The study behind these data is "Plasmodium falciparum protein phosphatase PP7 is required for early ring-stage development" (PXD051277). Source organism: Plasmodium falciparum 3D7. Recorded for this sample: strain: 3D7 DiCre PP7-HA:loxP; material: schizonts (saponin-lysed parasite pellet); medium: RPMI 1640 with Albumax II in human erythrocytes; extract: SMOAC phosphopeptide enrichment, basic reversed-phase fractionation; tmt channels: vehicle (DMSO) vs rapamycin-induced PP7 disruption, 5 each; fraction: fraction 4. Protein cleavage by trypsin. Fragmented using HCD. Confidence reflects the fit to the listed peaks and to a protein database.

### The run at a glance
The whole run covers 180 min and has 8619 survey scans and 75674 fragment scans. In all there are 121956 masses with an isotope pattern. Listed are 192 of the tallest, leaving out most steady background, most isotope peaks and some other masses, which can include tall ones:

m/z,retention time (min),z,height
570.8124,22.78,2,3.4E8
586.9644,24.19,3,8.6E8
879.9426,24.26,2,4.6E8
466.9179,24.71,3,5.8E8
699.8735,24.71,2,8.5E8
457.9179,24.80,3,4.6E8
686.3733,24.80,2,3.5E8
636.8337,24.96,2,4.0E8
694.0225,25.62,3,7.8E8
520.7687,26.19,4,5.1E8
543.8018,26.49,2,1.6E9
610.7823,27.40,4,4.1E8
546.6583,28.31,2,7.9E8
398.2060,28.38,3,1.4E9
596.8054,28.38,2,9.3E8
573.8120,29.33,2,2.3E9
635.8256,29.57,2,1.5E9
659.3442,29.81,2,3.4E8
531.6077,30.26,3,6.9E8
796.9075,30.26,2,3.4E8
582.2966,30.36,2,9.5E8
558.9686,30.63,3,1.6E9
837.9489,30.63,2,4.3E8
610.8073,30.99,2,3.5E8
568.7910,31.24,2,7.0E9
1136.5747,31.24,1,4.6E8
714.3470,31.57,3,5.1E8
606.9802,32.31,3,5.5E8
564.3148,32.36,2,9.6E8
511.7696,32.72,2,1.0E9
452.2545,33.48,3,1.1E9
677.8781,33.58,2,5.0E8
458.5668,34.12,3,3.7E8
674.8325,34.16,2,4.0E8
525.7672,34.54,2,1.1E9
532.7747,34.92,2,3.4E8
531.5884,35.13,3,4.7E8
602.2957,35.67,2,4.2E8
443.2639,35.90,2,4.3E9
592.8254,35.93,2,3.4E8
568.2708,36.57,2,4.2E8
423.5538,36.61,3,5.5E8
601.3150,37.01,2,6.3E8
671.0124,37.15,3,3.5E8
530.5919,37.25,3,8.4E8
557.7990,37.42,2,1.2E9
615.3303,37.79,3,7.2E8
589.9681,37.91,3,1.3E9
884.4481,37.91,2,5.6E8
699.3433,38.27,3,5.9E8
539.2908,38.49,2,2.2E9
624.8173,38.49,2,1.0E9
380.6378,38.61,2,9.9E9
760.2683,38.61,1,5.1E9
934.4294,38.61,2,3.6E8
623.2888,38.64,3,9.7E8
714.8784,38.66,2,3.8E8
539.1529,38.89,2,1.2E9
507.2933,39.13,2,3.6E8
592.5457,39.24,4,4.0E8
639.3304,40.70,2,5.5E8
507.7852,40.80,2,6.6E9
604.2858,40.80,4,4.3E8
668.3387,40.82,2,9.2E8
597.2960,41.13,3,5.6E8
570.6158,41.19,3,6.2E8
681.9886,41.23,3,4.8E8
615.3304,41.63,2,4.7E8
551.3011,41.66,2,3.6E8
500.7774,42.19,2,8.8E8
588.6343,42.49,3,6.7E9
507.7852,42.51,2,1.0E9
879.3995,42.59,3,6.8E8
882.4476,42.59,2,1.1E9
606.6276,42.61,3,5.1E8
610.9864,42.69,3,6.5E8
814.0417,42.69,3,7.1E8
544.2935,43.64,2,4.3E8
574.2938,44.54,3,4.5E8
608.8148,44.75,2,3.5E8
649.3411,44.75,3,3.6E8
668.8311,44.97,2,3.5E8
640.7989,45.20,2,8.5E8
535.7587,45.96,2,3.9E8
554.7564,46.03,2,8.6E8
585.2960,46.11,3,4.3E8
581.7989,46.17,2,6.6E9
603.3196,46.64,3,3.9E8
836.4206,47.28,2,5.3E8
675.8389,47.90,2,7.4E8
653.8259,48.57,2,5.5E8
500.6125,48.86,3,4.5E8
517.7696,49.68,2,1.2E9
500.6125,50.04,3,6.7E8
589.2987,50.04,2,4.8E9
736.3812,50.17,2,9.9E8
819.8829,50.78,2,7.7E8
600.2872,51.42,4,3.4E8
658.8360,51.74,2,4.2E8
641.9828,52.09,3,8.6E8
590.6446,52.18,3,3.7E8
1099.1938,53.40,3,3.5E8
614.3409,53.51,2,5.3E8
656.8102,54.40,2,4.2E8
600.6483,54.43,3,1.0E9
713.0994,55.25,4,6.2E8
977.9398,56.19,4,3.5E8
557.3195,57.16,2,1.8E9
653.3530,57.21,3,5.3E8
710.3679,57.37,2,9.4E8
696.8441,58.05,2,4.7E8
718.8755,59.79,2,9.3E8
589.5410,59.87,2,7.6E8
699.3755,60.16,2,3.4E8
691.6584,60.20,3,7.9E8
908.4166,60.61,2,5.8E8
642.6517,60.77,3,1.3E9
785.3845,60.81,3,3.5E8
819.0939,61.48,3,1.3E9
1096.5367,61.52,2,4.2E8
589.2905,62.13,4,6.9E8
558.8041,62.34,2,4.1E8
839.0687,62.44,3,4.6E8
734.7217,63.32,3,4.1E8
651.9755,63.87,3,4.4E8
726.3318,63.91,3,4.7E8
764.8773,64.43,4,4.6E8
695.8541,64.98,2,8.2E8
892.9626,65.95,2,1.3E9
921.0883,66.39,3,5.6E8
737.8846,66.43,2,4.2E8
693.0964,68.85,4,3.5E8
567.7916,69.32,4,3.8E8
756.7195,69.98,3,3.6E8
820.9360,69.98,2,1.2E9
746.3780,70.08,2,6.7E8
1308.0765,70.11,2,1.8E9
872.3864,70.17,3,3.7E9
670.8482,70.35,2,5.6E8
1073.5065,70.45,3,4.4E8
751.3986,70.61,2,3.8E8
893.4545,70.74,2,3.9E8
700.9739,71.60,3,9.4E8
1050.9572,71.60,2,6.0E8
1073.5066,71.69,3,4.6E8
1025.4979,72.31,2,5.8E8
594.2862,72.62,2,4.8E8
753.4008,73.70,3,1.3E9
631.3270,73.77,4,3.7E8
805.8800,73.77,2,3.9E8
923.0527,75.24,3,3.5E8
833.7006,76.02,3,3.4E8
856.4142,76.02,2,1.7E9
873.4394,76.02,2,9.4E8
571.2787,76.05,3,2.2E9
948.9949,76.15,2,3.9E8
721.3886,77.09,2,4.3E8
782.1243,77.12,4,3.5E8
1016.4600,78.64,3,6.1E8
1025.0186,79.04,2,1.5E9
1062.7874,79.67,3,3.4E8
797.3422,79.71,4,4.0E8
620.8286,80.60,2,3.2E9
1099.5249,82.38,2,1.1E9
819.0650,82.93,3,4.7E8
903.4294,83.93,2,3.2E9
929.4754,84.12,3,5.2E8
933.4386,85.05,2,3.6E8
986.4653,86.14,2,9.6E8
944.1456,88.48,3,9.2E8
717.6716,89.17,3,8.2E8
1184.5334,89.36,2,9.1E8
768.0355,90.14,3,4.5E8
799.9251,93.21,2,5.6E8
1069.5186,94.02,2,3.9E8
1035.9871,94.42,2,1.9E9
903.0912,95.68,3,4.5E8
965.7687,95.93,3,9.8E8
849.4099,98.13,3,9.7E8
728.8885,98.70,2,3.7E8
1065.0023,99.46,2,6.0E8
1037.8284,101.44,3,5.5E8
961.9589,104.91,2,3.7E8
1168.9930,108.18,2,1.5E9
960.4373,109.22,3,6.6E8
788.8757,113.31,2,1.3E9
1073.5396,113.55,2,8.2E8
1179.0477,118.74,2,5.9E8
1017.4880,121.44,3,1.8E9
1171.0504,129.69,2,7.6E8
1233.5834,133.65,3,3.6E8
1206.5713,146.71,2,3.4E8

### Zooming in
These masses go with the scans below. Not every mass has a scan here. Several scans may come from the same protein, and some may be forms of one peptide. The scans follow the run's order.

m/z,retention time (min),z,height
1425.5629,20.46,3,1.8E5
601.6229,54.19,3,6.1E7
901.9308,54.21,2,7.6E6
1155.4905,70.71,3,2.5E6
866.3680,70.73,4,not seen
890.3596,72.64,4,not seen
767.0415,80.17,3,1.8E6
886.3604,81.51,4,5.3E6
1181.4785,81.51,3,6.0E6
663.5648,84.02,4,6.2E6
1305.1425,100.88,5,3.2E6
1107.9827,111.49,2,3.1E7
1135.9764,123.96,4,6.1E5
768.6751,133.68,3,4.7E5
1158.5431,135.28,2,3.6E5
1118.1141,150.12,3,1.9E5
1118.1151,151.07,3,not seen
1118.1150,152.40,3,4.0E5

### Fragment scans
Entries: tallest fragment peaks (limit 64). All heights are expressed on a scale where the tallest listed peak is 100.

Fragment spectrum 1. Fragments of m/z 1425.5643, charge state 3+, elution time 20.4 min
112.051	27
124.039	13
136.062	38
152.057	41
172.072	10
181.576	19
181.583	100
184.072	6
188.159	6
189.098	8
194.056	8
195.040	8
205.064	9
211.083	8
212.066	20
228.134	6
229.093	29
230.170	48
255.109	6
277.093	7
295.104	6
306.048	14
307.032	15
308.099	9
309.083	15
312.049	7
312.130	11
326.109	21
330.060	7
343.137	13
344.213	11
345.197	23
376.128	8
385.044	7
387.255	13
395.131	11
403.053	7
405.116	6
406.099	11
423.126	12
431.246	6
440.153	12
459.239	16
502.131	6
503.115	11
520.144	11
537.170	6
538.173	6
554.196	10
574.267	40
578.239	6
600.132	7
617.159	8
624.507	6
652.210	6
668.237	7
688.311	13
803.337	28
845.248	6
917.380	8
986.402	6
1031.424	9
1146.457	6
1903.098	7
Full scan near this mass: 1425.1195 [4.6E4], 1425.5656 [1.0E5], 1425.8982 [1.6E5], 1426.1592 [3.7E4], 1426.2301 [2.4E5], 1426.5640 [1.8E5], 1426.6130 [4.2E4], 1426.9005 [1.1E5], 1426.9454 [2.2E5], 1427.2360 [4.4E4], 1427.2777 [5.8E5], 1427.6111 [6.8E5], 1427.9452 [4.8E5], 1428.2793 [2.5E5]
Proposed sequence: unassigned

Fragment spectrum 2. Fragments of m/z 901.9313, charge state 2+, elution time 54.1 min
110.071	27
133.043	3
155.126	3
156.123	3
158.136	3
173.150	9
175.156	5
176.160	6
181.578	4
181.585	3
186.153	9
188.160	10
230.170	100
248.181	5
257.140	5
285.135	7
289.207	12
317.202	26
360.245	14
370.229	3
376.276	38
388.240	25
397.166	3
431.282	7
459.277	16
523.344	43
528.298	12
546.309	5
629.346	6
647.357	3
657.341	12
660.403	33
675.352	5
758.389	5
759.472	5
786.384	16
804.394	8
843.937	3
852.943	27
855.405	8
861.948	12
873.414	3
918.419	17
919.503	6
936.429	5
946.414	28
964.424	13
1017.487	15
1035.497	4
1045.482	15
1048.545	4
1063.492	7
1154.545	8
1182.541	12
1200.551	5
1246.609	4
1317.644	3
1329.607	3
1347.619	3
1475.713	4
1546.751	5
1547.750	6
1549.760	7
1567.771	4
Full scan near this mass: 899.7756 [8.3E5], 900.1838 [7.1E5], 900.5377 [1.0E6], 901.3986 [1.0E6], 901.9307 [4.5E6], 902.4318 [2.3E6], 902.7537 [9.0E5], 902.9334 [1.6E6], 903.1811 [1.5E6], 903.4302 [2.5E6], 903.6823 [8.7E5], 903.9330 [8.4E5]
Proposed sequence: (+229.16)-SAAS(+79.97)EEC(+57.02)VHFK(+229.16)
Match probability: 99%
Protein: Endoplasmic reticulum transmembrane protein (PF3D7_1429600, Q8ILG8)
Fragment ions: intact tag 230.17 | y2 523.34 | y1 376.28 | y3 660.40 | b7-H3PO4 946.41 | H immonium 110.07 | prec-H3PO4++ 852.94 | b1 317.20 | b2 388.24 | b6-H3PO4 786.38 | b3 459.28 | b8-H3PO4 1045.48 | a2 360.25 | b5-H3PO4 657.34 | b4-H3PO4 528.30 | a1 289.21 | b9-H3PO4 1182.54 | int(HF) 285.14 | a3 431.28 | y5 919.50 | y4 759.47 | int(HF-CO) 257.14 | y8-H3PO4 1246.61 | y6 1048.55 | int(C(+57.02)VH) 397.17 | b2-H2O 370.23 | y9-H3PO4 1317.64 | C(cam) immonium 133.04 | b10-H3PO4 1329.61

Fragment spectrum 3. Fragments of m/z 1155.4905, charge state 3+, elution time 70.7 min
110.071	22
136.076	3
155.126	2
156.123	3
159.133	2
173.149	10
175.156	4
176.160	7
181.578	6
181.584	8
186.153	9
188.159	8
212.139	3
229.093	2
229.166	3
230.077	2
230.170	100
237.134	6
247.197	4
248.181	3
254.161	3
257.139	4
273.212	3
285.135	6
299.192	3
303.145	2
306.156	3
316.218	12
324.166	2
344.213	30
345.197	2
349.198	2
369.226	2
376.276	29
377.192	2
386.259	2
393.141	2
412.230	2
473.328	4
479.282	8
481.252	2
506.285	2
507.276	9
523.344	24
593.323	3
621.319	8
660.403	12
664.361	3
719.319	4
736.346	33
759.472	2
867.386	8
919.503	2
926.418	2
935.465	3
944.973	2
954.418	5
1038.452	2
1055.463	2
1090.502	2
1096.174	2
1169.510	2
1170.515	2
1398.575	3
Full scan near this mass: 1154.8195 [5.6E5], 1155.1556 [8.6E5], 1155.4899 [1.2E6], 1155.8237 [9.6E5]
Proposed sequence: (+229.16)-NYNDMSTNNDGT(+79.97)PRSAAS(+79.97)EEC(+57.02)VHFK(+229.16) selected as M+2
Match probability: 35%
Other contenders: (+229.16)-NYNDMSTNNDGT(+79.97)PRS(+79.97)AASEEC(+57.02)VHFK(+229.16) selected as M+2 (30%); (+229.16)-NYNDMSTNNDGTPRS(+79.97)AAS(+79.97)EEC(+57.02)VHFK(+229.16) selected as M+2 (30%)
Positional isomers that this scan does not fully resolve.
Protein: Endoplasmic reticulum transmembrane protein (PF3D7_1429600, Q8ILG8)
Fragment ions for the leading candidate: intact tag 230.17 | b4 736.35 | b1 344.21 | y1 376.28 | y2 523.34 | H immonium 110.07 | y3 660.40 | a1 316.22 | b2 507.28 | b3 621.32 | a2 479.28 | b5 867.39 | int(VH) 237.13 | int(HF) 285.14 | b6 954.42 | int(HF-CO) 257.14 | b4-NH3 719.32 | b10 1398.58 | int(PR) 254.16 | Y immonium 136.08 | a3 593.32 | b8 iso1 1170.52 | int(YND) 393.14 | b8 1169.51 | y5 919.50 | b7 1055.46 | a6 926.42 | int(PRSA) 412.23 | int(ND) 230.08 | int(NN) 229.09 | y4 759.47

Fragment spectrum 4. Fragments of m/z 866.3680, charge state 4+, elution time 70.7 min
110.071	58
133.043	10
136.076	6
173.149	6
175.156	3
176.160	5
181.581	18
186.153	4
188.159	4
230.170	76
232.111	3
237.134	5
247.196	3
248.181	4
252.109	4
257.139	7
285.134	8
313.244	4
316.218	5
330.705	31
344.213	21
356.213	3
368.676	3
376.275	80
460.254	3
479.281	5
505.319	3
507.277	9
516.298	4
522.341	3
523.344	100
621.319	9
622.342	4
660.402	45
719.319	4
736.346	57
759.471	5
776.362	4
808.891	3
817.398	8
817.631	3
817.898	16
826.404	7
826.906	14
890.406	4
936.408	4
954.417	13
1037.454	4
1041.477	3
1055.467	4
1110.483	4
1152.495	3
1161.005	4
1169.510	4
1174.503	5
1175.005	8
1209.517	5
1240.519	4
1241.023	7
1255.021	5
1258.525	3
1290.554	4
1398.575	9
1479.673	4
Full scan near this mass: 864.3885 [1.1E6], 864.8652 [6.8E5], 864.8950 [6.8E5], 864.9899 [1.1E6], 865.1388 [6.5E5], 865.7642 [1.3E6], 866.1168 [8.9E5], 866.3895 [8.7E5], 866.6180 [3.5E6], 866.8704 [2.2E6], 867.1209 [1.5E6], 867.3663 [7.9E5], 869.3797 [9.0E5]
Proposed sequence: (+229.16)-NYNDMSTNNDGT(+79.97)PRS(+79.97)AASEEC(+57.02)VHFK(+229.16)
Match probability: 45%
Other contenders: (+229.16)-NYNDMSTNNDGT(+79.97)PRSAAS(+79.97)EEC(+57.02)VHFK(+229.16) (35%); (+229.16)-NYNDMSTNNDGTPRS(+79.97)AAS(+79.97)EEC(+57.02)VHFK(+229.16) (20%)
Positional isomers that this scan does not fully resolve.
Protein: Endoplasmic reticulum transmembrane protein (PF3D7_1429600, Q8ILG8)
Fragment ions for the leading candidate: y2 523.34 | y1 376.28 | intact tag 230.17 | H immonium 110.07 | b4 736.35 | y3 660.40 | y3++ 330.71 | b1 344.21 | b6 954.42 | C(cam) immonium 133.04 | b10 1398.58 | b2 507.28 | b3 621.32 | int(HF) 285.13 | int(HF-CO) 257.14 | Y immonium 136.08 | y4 759.47 | y19++ 1255.02 | int(VH) 237.13 | a2 479.28 | a1 316.22 | b8 1169.51 | b7 1055.47 | b6-H2O 936.41 | b4-NH3 719.32 | b7-H2O 1037.45 | y16-H3PO4++ 1041.48 | y5++ 460.25

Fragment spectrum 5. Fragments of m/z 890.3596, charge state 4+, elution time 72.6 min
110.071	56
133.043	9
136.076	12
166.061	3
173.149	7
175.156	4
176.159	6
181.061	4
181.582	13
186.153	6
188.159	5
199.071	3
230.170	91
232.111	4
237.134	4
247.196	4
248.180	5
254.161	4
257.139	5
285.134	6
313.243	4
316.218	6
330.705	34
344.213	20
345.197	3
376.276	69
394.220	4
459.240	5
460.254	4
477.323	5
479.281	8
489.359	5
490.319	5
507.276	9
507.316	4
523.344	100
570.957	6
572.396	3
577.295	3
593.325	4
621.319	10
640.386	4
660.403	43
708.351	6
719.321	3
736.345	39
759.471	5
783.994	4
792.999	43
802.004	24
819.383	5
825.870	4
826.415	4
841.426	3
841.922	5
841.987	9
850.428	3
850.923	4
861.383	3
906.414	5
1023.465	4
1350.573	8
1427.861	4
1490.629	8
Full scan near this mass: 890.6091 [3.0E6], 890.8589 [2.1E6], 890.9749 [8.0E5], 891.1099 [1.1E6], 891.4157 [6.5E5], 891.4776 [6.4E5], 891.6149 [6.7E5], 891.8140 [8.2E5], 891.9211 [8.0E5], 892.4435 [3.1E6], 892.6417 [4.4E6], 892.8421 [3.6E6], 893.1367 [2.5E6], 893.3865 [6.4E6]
Proposed sequence: (+229.16)-NYNDM(+15.99)S(+79.97)TNNDGT(+79.97)PRS(+79.97)AASEEC(+57.02)VHFK(+229.16)
Match probability: 20%
Other contenders: (+229.16)-NYNDM(+15.99)S(+79.97)TNNDGT(+79.97)PRSAAS(+79.97)EEC(+57.02)VHFK(+229.16) (15%); (+229.16)-NYNDM(+15.99)S(+79.97)T(+79.97)NNDGT(+79.97)PRSAASEEC(+57.02)VHFK(+229.16) (10%); (+229.16)-NYNDM(+15.99)STNNDGT(+79.97)PRS(+79.97)AAS(+79.97)EEC(+57.02)VHFK(+229.16) (10%)
Positional isomers that this scan does not fully resolve.
Protein: Endoplasmic reticulum transmembrane protein (PF3D7_1429600, Q8ILG8), if the peptide is right
Fragment ions for the leading candidate: y2 523.34 | intact tag 230.17 | y1 376.28 | H immonium 110.07 | y3 660.40 | b4 736.35 | y3++ 330.71 | b1 344.21 | Y immonium 136.08 | b3 621.32 | b2 507.28 | C(cam) immonium 133.04 | a2 479.28 | a4 708.35 | a1 316.22 | int(HF) 285.13 | y4 759.47 | int(HF-CO) 257.14 | b5-CH4SO 819.38 | int(PR) 254.16 | a3 593.33 | y5++ 460.25 | int(VH) 237.13 | b4-NH3 719.32

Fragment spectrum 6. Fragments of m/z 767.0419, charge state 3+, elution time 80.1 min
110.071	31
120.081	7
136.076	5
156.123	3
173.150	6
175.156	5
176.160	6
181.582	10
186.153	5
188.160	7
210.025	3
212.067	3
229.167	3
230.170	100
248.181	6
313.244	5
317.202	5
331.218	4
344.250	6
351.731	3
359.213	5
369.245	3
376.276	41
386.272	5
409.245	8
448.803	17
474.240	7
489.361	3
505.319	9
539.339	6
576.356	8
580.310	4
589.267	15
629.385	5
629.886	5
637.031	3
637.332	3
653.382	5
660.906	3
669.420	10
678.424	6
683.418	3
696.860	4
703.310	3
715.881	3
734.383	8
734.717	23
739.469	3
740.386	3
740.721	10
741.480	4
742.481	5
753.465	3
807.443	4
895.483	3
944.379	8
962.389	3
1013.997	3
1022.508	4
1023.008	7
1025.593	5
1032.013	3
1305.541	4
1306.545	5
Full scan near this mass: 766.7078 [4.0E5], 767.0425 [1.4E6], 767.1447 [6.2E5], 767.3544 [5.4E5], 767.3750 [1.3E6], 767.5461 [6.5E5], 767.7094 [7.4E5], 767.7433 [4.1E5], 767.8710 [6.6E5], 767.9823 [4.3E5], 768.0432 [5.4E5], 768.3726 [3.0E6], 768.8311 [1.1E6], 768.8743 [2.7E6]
Proposed sequence: (+229.16)-EDDNGS(+79.97)DVFDYK(+229.16)K(+229.16)
Match probability: 98%
Protein: RNA helicase (PF3D7_1364300, A0A5K1K9B8)
Fragment ions: intact tag 230.17 | y1 376.28 | y3++ 448.80 | b3 589.27 | prec-H3PO4+++ 734.38 | b7-H3PO4 944.38 | b2 474.24 | F immonium 120.08 | y6++ iso1 629.89 | b1 359.21 | y6++ 629.39 | b10-H3PO4 iso1 1306.55 | Y immonium 136.08 | b10-H3PO4 1305.54 | a1 331.22 | b4 703.31

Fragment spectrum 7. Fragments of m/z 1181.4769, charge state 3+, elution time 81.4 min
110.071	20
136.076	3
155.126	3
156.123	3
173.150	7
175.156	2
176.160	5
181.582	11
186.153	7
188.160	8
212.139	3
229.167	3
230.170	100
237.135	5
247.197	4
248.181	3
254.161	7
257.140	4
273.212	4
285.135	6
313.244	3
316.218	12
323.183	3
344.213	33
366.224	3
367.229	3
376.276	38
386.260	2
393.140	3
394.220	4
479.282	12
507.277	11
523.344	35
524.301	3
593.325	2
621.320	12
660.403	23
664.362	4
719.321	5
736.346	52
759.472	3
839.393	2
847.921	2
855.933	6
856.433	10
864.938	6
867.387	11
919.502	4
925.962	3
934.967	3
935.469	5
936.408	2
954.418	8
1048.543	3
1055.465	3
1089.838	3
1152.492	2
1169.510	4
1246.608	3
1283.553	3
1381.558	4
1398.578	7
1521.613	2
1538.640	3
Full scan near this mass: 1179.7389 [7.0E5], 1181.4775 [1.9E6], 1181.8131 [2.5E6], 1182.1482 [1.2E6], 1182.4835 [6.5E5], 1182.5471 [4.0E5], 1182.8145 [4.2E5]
Compared with scan 2, the neutral mass is about 1739.56 Da heavier. The peaks in common include that scan's y1, y2, y3, y4, y5 and y6.
Proposed sequence: (+229.16)-NYNDMSTNNDGT(+79.97)PRS(+79.97)AAS(+79.97)EEC(+57.02)VHFK(+229.16)
Match probability: 90%
Protein: Endoplasmic reticulum transmembrane protein (PF3D7_1429600, Q8ILG8)
Fragment ions: intact tag 230.17 | b4 736.35 | y1 376.28 | y2 523.34 | b1 344.21 | y3 660.40 | H immonium 110.07 | a1 316.22 | a2 479.28 | b3 621.32 | b2 507.28 | b5 867.39 | b6 954.42 | b10 1398.58 | int(PR) 254.16 | int(HF) 285.14 | int(VH) 237.14 | b4-NH3 719.32 | y5 919.50 | int(HF-CO) 257.14 | b10-NH3 1381.56 | b8 1169.51 | y4 759.47 | b7 1055.47 | Y immonium 136.08 | b12-H3PO4 1538.64 | y6 1048.54 | b9 1283.55 | int(YND) 393.14 | y8-H3PO4 1246.61 | b6-H2O 936.41 | a5 839.39 | b8-NH3 1152.49 | a3 593.33

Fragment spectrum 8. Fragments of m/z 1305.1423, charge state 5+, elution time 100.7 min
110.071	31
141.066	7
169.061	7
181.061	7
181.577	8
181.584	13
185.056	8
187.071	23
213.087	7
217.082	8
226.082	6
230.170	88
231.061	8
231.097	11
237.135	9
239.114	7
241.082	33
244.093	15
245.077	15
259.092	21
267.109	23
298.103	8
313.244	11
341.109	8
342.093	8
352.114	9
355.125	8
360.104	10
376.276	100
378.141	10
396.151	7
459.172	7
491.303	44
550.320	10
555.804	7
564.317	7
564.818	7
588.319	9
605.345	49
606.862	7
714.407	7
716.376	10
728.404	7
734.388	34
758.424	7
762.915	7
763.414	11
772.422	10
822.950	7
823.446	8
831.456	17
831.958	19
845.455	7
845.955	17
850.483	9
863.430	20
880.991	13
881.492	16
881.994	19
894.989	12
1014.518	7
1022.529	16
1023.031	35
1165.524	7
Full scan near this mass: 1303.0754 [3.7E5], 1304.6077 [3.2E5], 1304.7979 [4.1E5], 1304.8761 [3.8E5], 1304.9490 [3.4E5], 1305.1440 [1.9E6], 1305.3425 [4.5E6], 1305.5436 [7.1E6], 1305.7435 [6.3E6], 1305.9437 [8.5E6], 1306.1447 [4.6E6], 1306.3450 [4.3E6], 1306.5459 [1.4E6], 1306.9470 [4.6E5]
Proposed sequence: unassigned

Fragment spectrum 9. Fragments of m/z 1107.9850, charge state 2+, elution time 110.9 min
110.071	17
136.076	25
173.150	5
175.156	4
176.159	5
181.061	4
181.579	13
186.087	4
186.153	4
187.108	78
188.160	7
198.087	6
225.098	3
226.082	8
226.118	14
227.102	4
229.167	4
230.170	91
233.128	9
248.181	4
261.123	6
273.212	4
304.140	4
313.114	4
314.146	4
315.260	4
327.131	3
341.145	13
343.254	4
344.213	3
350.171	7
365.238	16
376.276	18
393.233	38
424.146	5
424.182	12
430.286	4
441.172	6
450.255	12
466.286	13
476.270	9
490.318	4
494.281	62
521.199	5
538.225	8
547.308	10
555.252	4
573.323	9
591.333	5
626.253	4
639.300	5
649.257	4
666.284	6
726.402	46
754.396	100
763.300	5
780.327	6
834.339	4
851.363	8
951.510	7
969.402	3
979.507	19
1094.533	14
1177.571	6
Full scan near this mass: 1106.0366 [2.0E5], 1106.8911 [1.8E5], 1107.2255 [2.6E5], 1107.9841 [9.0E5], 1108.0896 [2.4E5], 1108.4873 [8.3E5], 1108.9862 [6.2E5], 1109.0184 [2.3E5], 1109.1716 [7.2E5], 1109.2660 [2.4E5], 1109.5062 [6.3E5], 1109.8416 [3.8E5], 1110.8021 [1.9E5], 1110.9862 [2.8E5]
Proposed sequence: (+229.16)-YTPYPQDT(+79.97)NQNAYYPA
Match probability: 98%
Protein: Glideosome associated protein with multiple membrane spans 3 (PF3D7_1406800, Q8IM26)
Fragment ions: b4 754.40 | intact tag 230.17 | y2 187.11 | b2 494.28 | a4 726.40 | b1 393.23 | Y immonium 136.08 | b6 979.51 | a1 365.24 | b7 1094.53 | int(PQ) 226.12 | int(PQD) 341.15 | a2 466.29 | b2-H2O 476.27 | int(PY-CO) 233.13 | b3-H2O 573.32 | a6 951.51 | y3 350.17 | int(PY) 261.12 | b8-H3PO4 1177.57 | b3 591.33 | int(QNA) 314.15 | int(NA) 186.09

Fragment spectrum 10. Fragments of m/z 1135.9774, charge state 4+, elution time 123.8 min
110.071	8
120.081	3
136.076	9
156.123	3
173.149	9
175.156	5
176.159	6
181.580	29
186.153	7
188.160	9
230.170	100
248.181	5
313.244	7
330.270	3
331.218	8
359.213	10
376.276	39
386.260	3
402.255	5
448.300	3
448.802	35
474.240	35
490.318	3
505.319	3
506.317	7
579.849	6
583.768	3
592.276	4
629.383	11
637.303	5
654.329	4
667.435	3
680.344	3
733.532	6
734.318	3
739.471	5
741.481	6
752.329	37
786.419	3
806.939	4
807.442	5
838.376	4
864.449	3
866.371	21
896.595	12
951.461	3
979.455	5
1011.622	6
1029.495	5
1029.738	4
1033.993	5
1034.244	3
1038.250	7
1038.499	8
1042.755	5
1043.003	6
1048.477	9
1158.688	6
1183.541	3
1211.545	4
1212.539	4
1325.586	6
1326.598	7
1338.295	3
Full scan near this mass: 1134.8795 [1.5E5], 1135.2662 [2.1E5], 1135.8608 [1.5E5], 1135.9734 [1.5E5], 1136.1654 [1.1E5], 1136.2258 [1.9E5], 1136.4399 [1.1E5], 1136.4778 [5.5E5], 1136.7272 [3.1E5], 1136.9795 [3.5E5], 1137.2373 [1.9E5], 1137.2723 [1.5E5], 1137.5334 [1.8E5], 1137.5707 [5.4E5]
Against scan 6, the neutral mass is about 2241.78 Da heavier. Shared peaks include that scan's b1, b2, y1, y3++ and y6++.
Proposed sequence: (+229.16)-EDYDNIS(+79.97)YNS(+79.97)S(+79.97)ENNK(+229.16)EDDNGS(+79.97)DVFDYK(+229.16)K(+229.16)
Match probability: 95%
Protein: RNA helicase (PF3D7_1364300, A0A5K1K9B8)
Fragment ions: intact tag 230.17 | y1 376.28 | b4 752.33 | b2 474.24 | y3++ 448.80 | b5 866.37 | y3 896.60 | y6++ 629.38 | b1 359.21 | b7-H3PO4 1048.48 | Y immonium 136.08 | a1 331.22 | y4++ 506.32 | b9-H3PO4 iso1 1326.60 | y5 1158.69 | b9-H3PO4 1325.59 | y2 733.53 | y4 1011.62 | y5++ 579.85 | b6 979.46 | b3 637.30 | y10-H3PO4++ iso1 807.44 | b8-H3PO4 iso1 1212.54 | a5 838.38 | b8-H3PO4 1211.55 | y10-H3PO4++ 806.94 | F immonium 120.08 | a6 951.46 | b4-H2O 734.32 | y11-H3PO4++ 864.45

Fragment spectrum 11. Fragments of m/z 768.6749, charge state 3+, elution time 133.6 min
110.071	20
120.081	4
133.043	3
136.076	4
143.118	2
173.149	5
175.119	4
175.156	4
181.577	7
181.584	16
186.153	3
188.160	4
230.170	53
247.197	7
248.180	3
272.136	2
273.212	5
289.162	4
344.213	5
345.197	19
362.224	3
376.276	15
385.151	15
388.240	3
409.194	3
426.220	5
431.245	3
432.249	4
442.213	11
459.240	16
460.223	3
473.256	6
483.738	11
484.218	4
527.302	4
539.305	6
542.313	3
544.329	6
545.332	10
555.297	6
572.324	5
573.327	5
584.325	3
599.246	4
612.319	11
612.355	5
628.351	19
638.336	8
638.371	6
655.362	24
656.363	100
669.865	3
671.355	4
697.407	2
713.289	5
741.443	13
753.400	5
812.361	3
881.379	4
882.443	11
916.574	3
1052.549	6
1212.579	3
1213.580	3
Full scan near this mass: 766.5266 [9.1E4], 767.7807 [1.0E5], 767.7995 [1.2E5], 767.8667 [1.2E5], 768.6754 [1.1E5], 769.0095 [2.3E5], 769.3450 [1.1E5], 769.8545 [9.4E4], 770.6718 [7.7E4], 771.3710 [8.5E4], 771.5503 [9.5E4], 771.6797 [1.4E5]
Proposed sequence: unassigned

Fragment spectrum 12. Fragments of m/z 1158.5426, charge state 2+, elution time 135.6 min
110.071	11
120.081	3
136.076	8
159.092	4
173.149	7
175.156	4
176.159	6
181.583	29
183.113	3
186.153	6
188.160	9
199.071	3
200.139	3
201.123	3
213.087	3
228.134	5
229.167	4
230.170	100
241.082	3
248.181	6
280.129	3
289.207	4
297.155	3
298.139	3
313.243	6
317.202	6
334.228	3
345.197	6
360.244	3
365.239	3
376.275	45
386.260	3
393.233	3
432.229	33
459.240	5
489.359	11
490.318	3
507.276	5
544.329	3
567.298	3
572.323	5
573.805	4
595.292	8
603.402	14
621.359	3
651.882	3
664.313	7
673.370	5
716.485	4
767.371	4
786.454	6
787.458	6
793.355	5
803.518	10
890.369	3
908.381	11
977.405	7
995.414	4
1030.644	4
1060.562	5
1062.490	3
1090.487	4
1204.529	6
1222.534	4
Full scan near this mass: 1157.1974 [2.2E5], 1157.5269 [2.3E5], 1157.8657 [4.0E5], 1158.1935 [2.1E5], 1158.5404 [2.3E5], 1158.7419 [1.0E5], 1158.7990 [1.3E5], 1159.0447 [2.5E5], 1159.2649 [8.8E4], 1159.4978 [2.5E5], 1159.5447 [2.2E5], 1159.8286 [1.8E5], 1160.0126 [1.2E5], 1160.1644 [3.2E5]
Proposed sequence: (+229.16)-SDYS(+79.97)EDS(+79.97)INISINIK(+229.16)
Match probability: 90%
Other contenders: (+229.16)-SDYS(+79.97)EDSINIS(+79.97)INIK(+229.16) (10%)
Positional isomers that this scan does not fully resolve.
Protein: RNA helicase (PF3D7_1364300, A0A5K1K9B8)
Fragment ions for the leading candidate: intact tag 230.17 | y1 376.28 | b2 432.23 | y3 603.40 | y2 489.36 | b6-H3PO4 908.38 | y5 803.52 | b3 595.29 | Y immonium 136.08 | b4-H3PO4 664.31 | b1 317.20 | b5-H3PO4 793.36 | y7 1030.64 | a1 289.21 | y4 716.49 | a3 567.30

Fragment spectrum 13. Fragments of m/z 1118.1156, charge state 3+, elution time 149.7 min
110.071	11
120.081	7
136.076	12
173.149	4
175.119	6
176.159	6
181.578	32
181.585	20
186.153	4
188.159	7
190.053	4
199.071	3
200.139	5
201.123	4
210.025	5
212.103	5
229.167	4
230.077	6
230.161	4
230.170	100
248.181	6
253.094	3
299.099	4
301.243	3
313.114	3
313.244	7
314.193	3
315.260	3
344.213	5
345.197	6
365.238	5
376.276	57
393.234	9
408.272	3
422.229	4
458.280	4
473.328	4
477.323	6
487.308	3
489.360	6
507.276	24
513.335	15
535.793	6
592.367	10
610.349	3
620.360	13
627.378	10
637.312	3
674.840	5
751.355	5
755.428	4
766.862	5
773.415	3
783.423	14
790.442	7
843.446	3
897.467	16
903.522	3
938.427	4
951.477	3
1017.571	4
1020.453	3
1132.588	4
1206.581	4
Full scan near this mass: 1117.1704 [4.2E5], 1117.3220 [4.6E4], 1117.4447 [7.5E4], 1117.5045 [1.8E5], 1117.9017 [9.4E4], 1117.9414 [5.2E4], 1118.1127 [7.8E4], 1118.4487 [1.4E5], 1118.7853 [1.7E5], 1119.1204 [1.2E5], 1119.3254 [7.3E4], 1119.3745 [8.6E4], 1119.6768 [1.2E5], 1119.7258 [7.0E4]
Proposed sequence: (+229.16)-YNIYNS(+79.97)S(+79.97)TS(+79.97)PDNS(+79.97)DIDNLYNHK(+229.16)
Match probability: 25%
Other contenders: (+229.16)-YNIYNS(+79.97)S(+79.97)T(+79.97)S(+79.97)PDNSDIDNLYNHK(+229.16) (20%); (+229.16)-YNIYNSS(+79.97)T(+79.97)S(+79.97)PDNS(+79.97)DIDNLYNHK(+229.16) (20%); (+229.16)-YNIYNS(+79.97)ST(+79.97)S(+79.97)PDNS(+79.97)DIDNLYNHK(+229.16) (15%)
Positional isomers that this scan does not fully resolve.
Protein: RNA helicase (PF3D7_1364300, A0A5K1K9B8)
Fragment ions for the leading candidate: intact tag 230.17 | y1 376.28 | b2 507.28 | b5 897.47 | y2 513.34 | b4 783.42 | b3 620.36 | Y immonium 136.08 | H immonium 110.07 | y3 627.38 | a3 592.37 | b1 393.23 | y4 790.44 | a1 365.24 | a4 755.43 | y7 1132.59 | y6 1017.57 | y3++ 314.19 | y5 903.52 | y3-NH3 610.35 | y4-NH3 773.42

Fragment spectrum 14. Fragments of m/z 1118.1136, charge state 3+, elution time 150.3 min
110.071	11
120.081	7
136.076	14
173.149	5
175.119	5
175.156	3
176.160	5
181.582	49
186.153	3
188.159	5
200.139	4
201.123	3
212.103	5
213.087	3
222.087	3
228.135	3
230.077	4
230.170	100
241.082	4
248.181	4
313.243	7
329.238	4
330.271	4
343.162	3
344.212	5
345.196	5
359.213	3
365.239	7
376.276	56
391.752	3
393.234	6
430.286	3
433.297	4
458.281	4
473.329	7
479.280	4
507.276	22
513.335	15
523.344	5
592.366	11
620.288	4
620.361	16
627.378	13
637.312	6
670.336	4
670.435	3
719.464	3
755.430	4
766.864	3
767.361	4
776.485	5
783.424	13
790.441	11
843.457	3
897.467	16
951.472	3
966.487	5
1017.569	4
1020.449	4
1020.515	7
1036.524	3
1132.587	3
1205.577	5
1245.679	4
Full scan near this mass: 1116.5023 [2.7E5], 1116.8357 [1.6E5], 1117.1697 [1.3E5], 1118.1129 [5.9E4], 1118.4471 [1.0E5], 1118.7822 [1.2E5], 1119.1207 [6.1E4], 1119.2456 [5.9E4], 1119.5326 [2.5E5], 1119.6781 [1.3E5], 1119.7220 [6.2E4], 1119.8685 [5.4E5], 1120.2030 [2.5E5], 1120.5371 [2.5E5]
Proposed sequence: (+229.16)-YNIYNS(+79.97)S(+79.97)T(+79.97)S(+79.97)PDNSDIDNLYNHK(+229.16)
Match probability: 30%
Other contenders: (+229.16)-YNIYNS(+79.97)S(+79.97)TS(+79.97)PDNS(+79.97)DIDNLYNHK(+229.16) (25%); (+229.16)-YNIYNS(+79.97)ST(+79.97)S(+79.97)PDNS(+79.97)DIDNLYNHK(+229.16) (20%); (+229.16)-YNIYNSS(+79.97)T(+79.97)S(+79.97)PDNS(+79.97)DIDNLYNHK(+229.16) (15%)
Positional isomers that this scan does not fully resolve.
Protein: RNA helicase (PF3D7_1364300, A0A5K1K9B8)
Fragment ions for the leading candidate: intact tag 230.17 | y1 376.28 | b2 507.28 | b3 620.36 | b5 897.47 | y2 513.34 | Y immonium 136.08 | y3 627.38 | b4 783.42 | y4 790.44 | H immonium 110.07 | a3 592.37 | a1 365.24 | b1 393.23 | b6-H3PO4 966.49 | int(DN) 230.08 | y6 1017.57 | a2 479.28 | a4 755.43 | y8 1245.68 | int(NI-CO) 200.14 | int(PD) 213.09 | int(NI) 228.14 | y7 1132.59 | int(IDN) 343.16

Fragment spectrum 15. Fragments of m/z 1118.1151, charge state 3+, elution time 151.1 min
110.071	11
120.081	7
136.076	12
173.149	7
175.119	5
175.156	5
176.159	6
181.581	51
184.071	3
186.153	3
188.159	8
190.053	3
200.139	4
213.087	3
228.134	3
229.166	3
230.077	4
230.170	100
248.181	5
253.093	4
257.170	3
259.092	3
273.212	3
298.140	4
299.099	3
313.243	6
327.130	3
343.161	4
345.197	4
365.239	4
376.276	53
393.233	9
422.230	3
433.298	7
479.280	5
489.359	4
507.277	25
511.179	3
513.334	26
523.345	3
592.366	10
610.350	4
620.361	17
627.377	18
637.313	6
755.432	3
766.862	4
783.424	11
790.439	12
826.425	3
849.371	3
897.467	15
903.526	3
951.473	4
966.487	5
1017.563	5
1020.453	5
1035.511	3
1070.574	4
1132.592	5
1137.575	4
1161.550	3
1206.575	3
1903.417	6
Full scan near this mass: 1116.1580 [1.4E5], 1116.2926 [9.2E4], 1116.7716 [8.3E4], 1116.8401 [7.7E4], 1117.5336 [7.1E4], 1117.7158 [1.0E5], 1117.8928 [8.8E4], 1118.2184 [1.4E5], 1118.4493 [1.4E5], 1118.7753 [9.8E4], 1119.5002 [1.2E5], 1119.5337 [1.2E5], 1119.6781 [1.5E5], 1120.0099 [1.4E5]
Proposed sequence: (+229.16)-YNIYNS(+79.97)S(+79.97)TS(+79.97)PDNS(+79.97)DIDNLYNHK(+229.16)
Match probability: 30%
Other contenders: (+229.16)-YNIYNS(+79.97)S(+79.97)T(+79.97)S(+79.97)PDNSDIDNLYNHK(+229.16) (25%); (+229.16)-YNIYNS(+79.97)ST(+79.97)S(+79.97)PDNS(+79.97)DIDNLYNHK(+229.16) (20%); (+229.16)-YNIYNSS(+79.97)T(+79.97)S(+79.97)PDNS(+79.97)DIDNLYNHK(+229.16) (15%)
Positional isomers that this scan does not fully resolve.
Protein: RNA helicase (PF3D7_1364300, A0A5K1K9B8)
Fragment ions for the leading candidate: intact tag 230.17 | y1 376.28 | y2 513.33 | b2 507.28 | y3 627.38 | b3 620.36 | b5 897.47 | Y immonium 136.08 | y4 790.44 | b4 783.42 | H immonium 110.07 | a3 592.37 | b1 393.23 | y6 1017.56 | a2 479.28 | y7 1132.59 | b6-H3PO4 966.49 | int(DN) 230.08 | a1 365.24 | y3-NH3 610.35 | int(NI-CO) 200.14 | int(IDN) 343.16 | int(NI) 228.13 | int(PD) 213.09 | y5 903.53 | a4 755.43 | int(PDN) 327.13 | y2++ 257.17

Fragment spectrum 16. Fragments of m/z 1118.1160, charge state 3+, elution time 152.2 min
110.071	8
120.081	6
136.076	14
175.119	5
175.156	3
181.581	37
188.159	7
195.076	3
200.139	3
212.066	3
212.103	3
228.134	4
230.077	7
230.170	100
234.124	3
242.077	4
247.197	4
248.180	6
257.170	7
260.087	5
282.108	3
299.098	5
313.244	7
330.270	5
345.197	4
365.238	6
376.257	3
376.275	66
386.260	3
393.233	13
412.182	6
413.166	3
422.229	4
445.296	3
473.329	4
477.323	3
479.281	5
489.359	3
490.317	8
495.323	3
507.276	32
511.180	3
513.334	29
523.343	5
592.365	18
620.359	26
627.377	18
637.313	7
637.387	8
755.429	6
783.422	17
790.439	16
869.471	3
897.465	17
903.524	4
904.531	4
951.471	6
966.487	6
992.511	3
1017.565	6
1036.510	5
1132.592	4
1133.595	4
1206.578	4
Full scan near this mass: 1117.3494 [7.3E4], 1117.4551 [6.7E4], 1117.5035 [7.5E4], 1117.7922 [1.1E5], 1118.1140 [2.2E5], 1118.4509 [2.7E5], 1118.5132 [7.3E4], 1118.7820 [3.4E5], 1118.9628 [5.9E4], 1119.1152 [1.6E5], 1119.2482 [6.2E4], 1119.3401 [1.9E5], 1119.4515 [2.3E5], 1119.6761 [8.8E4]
Proposed sequence: (+229.16)-YNIYNS(+79.97)S(+79.97)TS(+79.97)PDNS(+79.97)DIDNLYNHK(+229.16)
Match probability: 30%
Other contenders: (+229.16)-YNIYNS(+79.97)S(+79.97)T(+79.97)S(+79.97)PDNSDIDNLYNHK(+229.16) (25%); (+229.16)-YNIYNS(+79.97)ST(+79.97)S(+79.97)PDNS(+79.97)DIDNLYNHK(+229.16) (20%); (+229.16)-YNIYNSS(+79.97)T(+79.97)S(+79.97)PDNS(+79.97)DIDNLYNHK(+229.16) (15%)
Positional isomers that this scan does not fully resolve.
Protein: RNA helicase (PF3D7_1364300, A0A5K1K9B8)
Fragment ions for the leading candidate: intact tag 230.17 | y1 376.28 | b2 507.28 | y2 513.33 | b3 620.36 | y3 627.38 | a3 592.37 | b5 897.47 | b4 783.42 | y4 790.44 | Y immonium 136.08 | b1 393.23 | H immonium 110.07 | int(DN) 230.08 | y2++ 257.17 | a1 365.24 | y6 1017.57 | b6-H3PO4 966.49 | a4 755.43 | a2 479.28 | y7 iso1 1133.60 | int(NI) 228.13 | y5 iso1 904.53 | y5 903.52 | y7 1132.59 | a5 869.47 | int(NI-CO) 200.14 | y2-H2O 495.32

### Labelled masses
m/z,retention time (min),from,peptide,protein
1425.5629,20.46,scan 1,unassigned,-
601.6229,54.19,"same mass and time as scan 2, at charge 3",(+229.16)-SAAS(+79.97)EEC(+57.02)VHFK(+229.16),Endoplasmic reticulum transmembrane protein (Q8ILG8)
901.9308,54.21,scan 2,(+229.16)-SAAS(+79.97)EEC(+57.02)VHFK(+229.16),Endoplasmic reticulum transmembrane protein (Q8ILG8)
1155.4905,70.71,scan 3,(+229.16)-NYNDMSTNNDGT(+79.97)PRSAAS(+79.97)EEC(+57.02)VHFK(+229.16) selected as M+2 (site uncertain),Endoplasmic reticulum transmembrane protein (Q8ILG8)
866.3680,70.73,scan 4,(+229.16)-NYNDMSTNNDGT(+79.97)PRS(+79.97)AASEEC(+57.02)VHFK(+229.16) (site uncertain),Endoplasmic reticulum transmembrane protein (Q8ILG8)
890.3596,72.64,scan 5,(+229.16)-NYNDM(+15.99)S(+79.97)TNNDGT(+79.97)PRS(+79.97)AASEEC(+57.02)VHFK(+229.16) (only a guess),"Endoplasmic reticulum transmembrane protein (Q8ILG8), if the peptide is right"
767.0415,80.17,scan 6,(+229.16)-EDDNGS(+79.97)DVFDYK(+229.16)K(+229.16),RNA helicase (A0A5K1K9B8)
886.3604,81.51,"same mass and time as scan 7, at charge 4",(+229.16)-NYNDMSTNNDGT(+79.97)PRS(+79.97)AAS(+79.97)EEC(+57.02)VHFK(+229.16),Endoplasmic reticulum transmembrane protein (Q8ILG8)
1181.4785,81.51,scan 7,(+229.16)-NYNDMSTNNDGT(+79.97)PRS(+79.97)AAS(+79.97)EEC(+57.02)VHFK(+229.16),Endoplasmic reticulum transmembrane protein (Q8ILG8)
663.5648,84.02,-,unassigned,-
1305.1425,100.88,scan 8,unassigned,-
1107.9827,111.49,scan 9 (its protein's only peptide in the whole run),(+229.16)-YTPYPQDT(+79.97)NQNAYYPA,Glideosome associated protein with multiple membrane spans 3 (Q8IM26) (rests on one peptide)
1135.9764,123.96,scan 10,(+229.16)-EDYDNIS(+79.97)YNS(+79.97)S(+79.97)ENNK(+229.16)EDDNGS(+79.97)DVFDYK(+229.16)K(+229.16),RNA helicase (A0A5K1K9B8)
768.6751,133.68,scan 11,unassigned,-
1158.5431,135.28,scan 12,(+229.16)-SDYS(+79.97)EDS(+79.97)INISINIK(+229.16) (site uncertain),RNA helicase (A0A5K1K9B8)
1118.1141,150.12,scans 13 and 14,(+229.16)-YNIYNS(+79.97)S(+79.97)T(+79.97)S(+79.97)PDNSDIDNLYNHK(+229.16) (site uncertain),RNA helicase (A0A5K1K9B8)
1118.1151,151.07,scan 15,(+229.16)-YNIYNS(+79.97)S(+79.97)TS(+79.97)PDNS(+79.97)DIDNLYNHK(+229.16) (site uncertain),RNA helicase (A0A5K1K9B8)
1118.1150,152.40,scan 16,(+229.16)-YNIYNS(+79.97)S(+79.97)TS(+79.97)PDNS(+79.97)DIDNLYNHK(+229.16) (site uncertain),RNA helicase (A0A5K1K9B8)

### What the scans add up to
- Scans 2, 3, 4 and 7: 2 peptides of Endoplasmic reticulum transmembrane protein (PF3D7_1429600, Q8ILG8). These scans cover residues 176-200 of its 219 residues. Scan 5 may belong here too.
- Scans 6, 10, 12, 13, 14, 15 and 16: 4 peptides of RNA helicase (PF3D7_1364300, A0A5K1K9B8). These scans cover residues 114-135, 146-160 and 418-445 of its 1151 residues.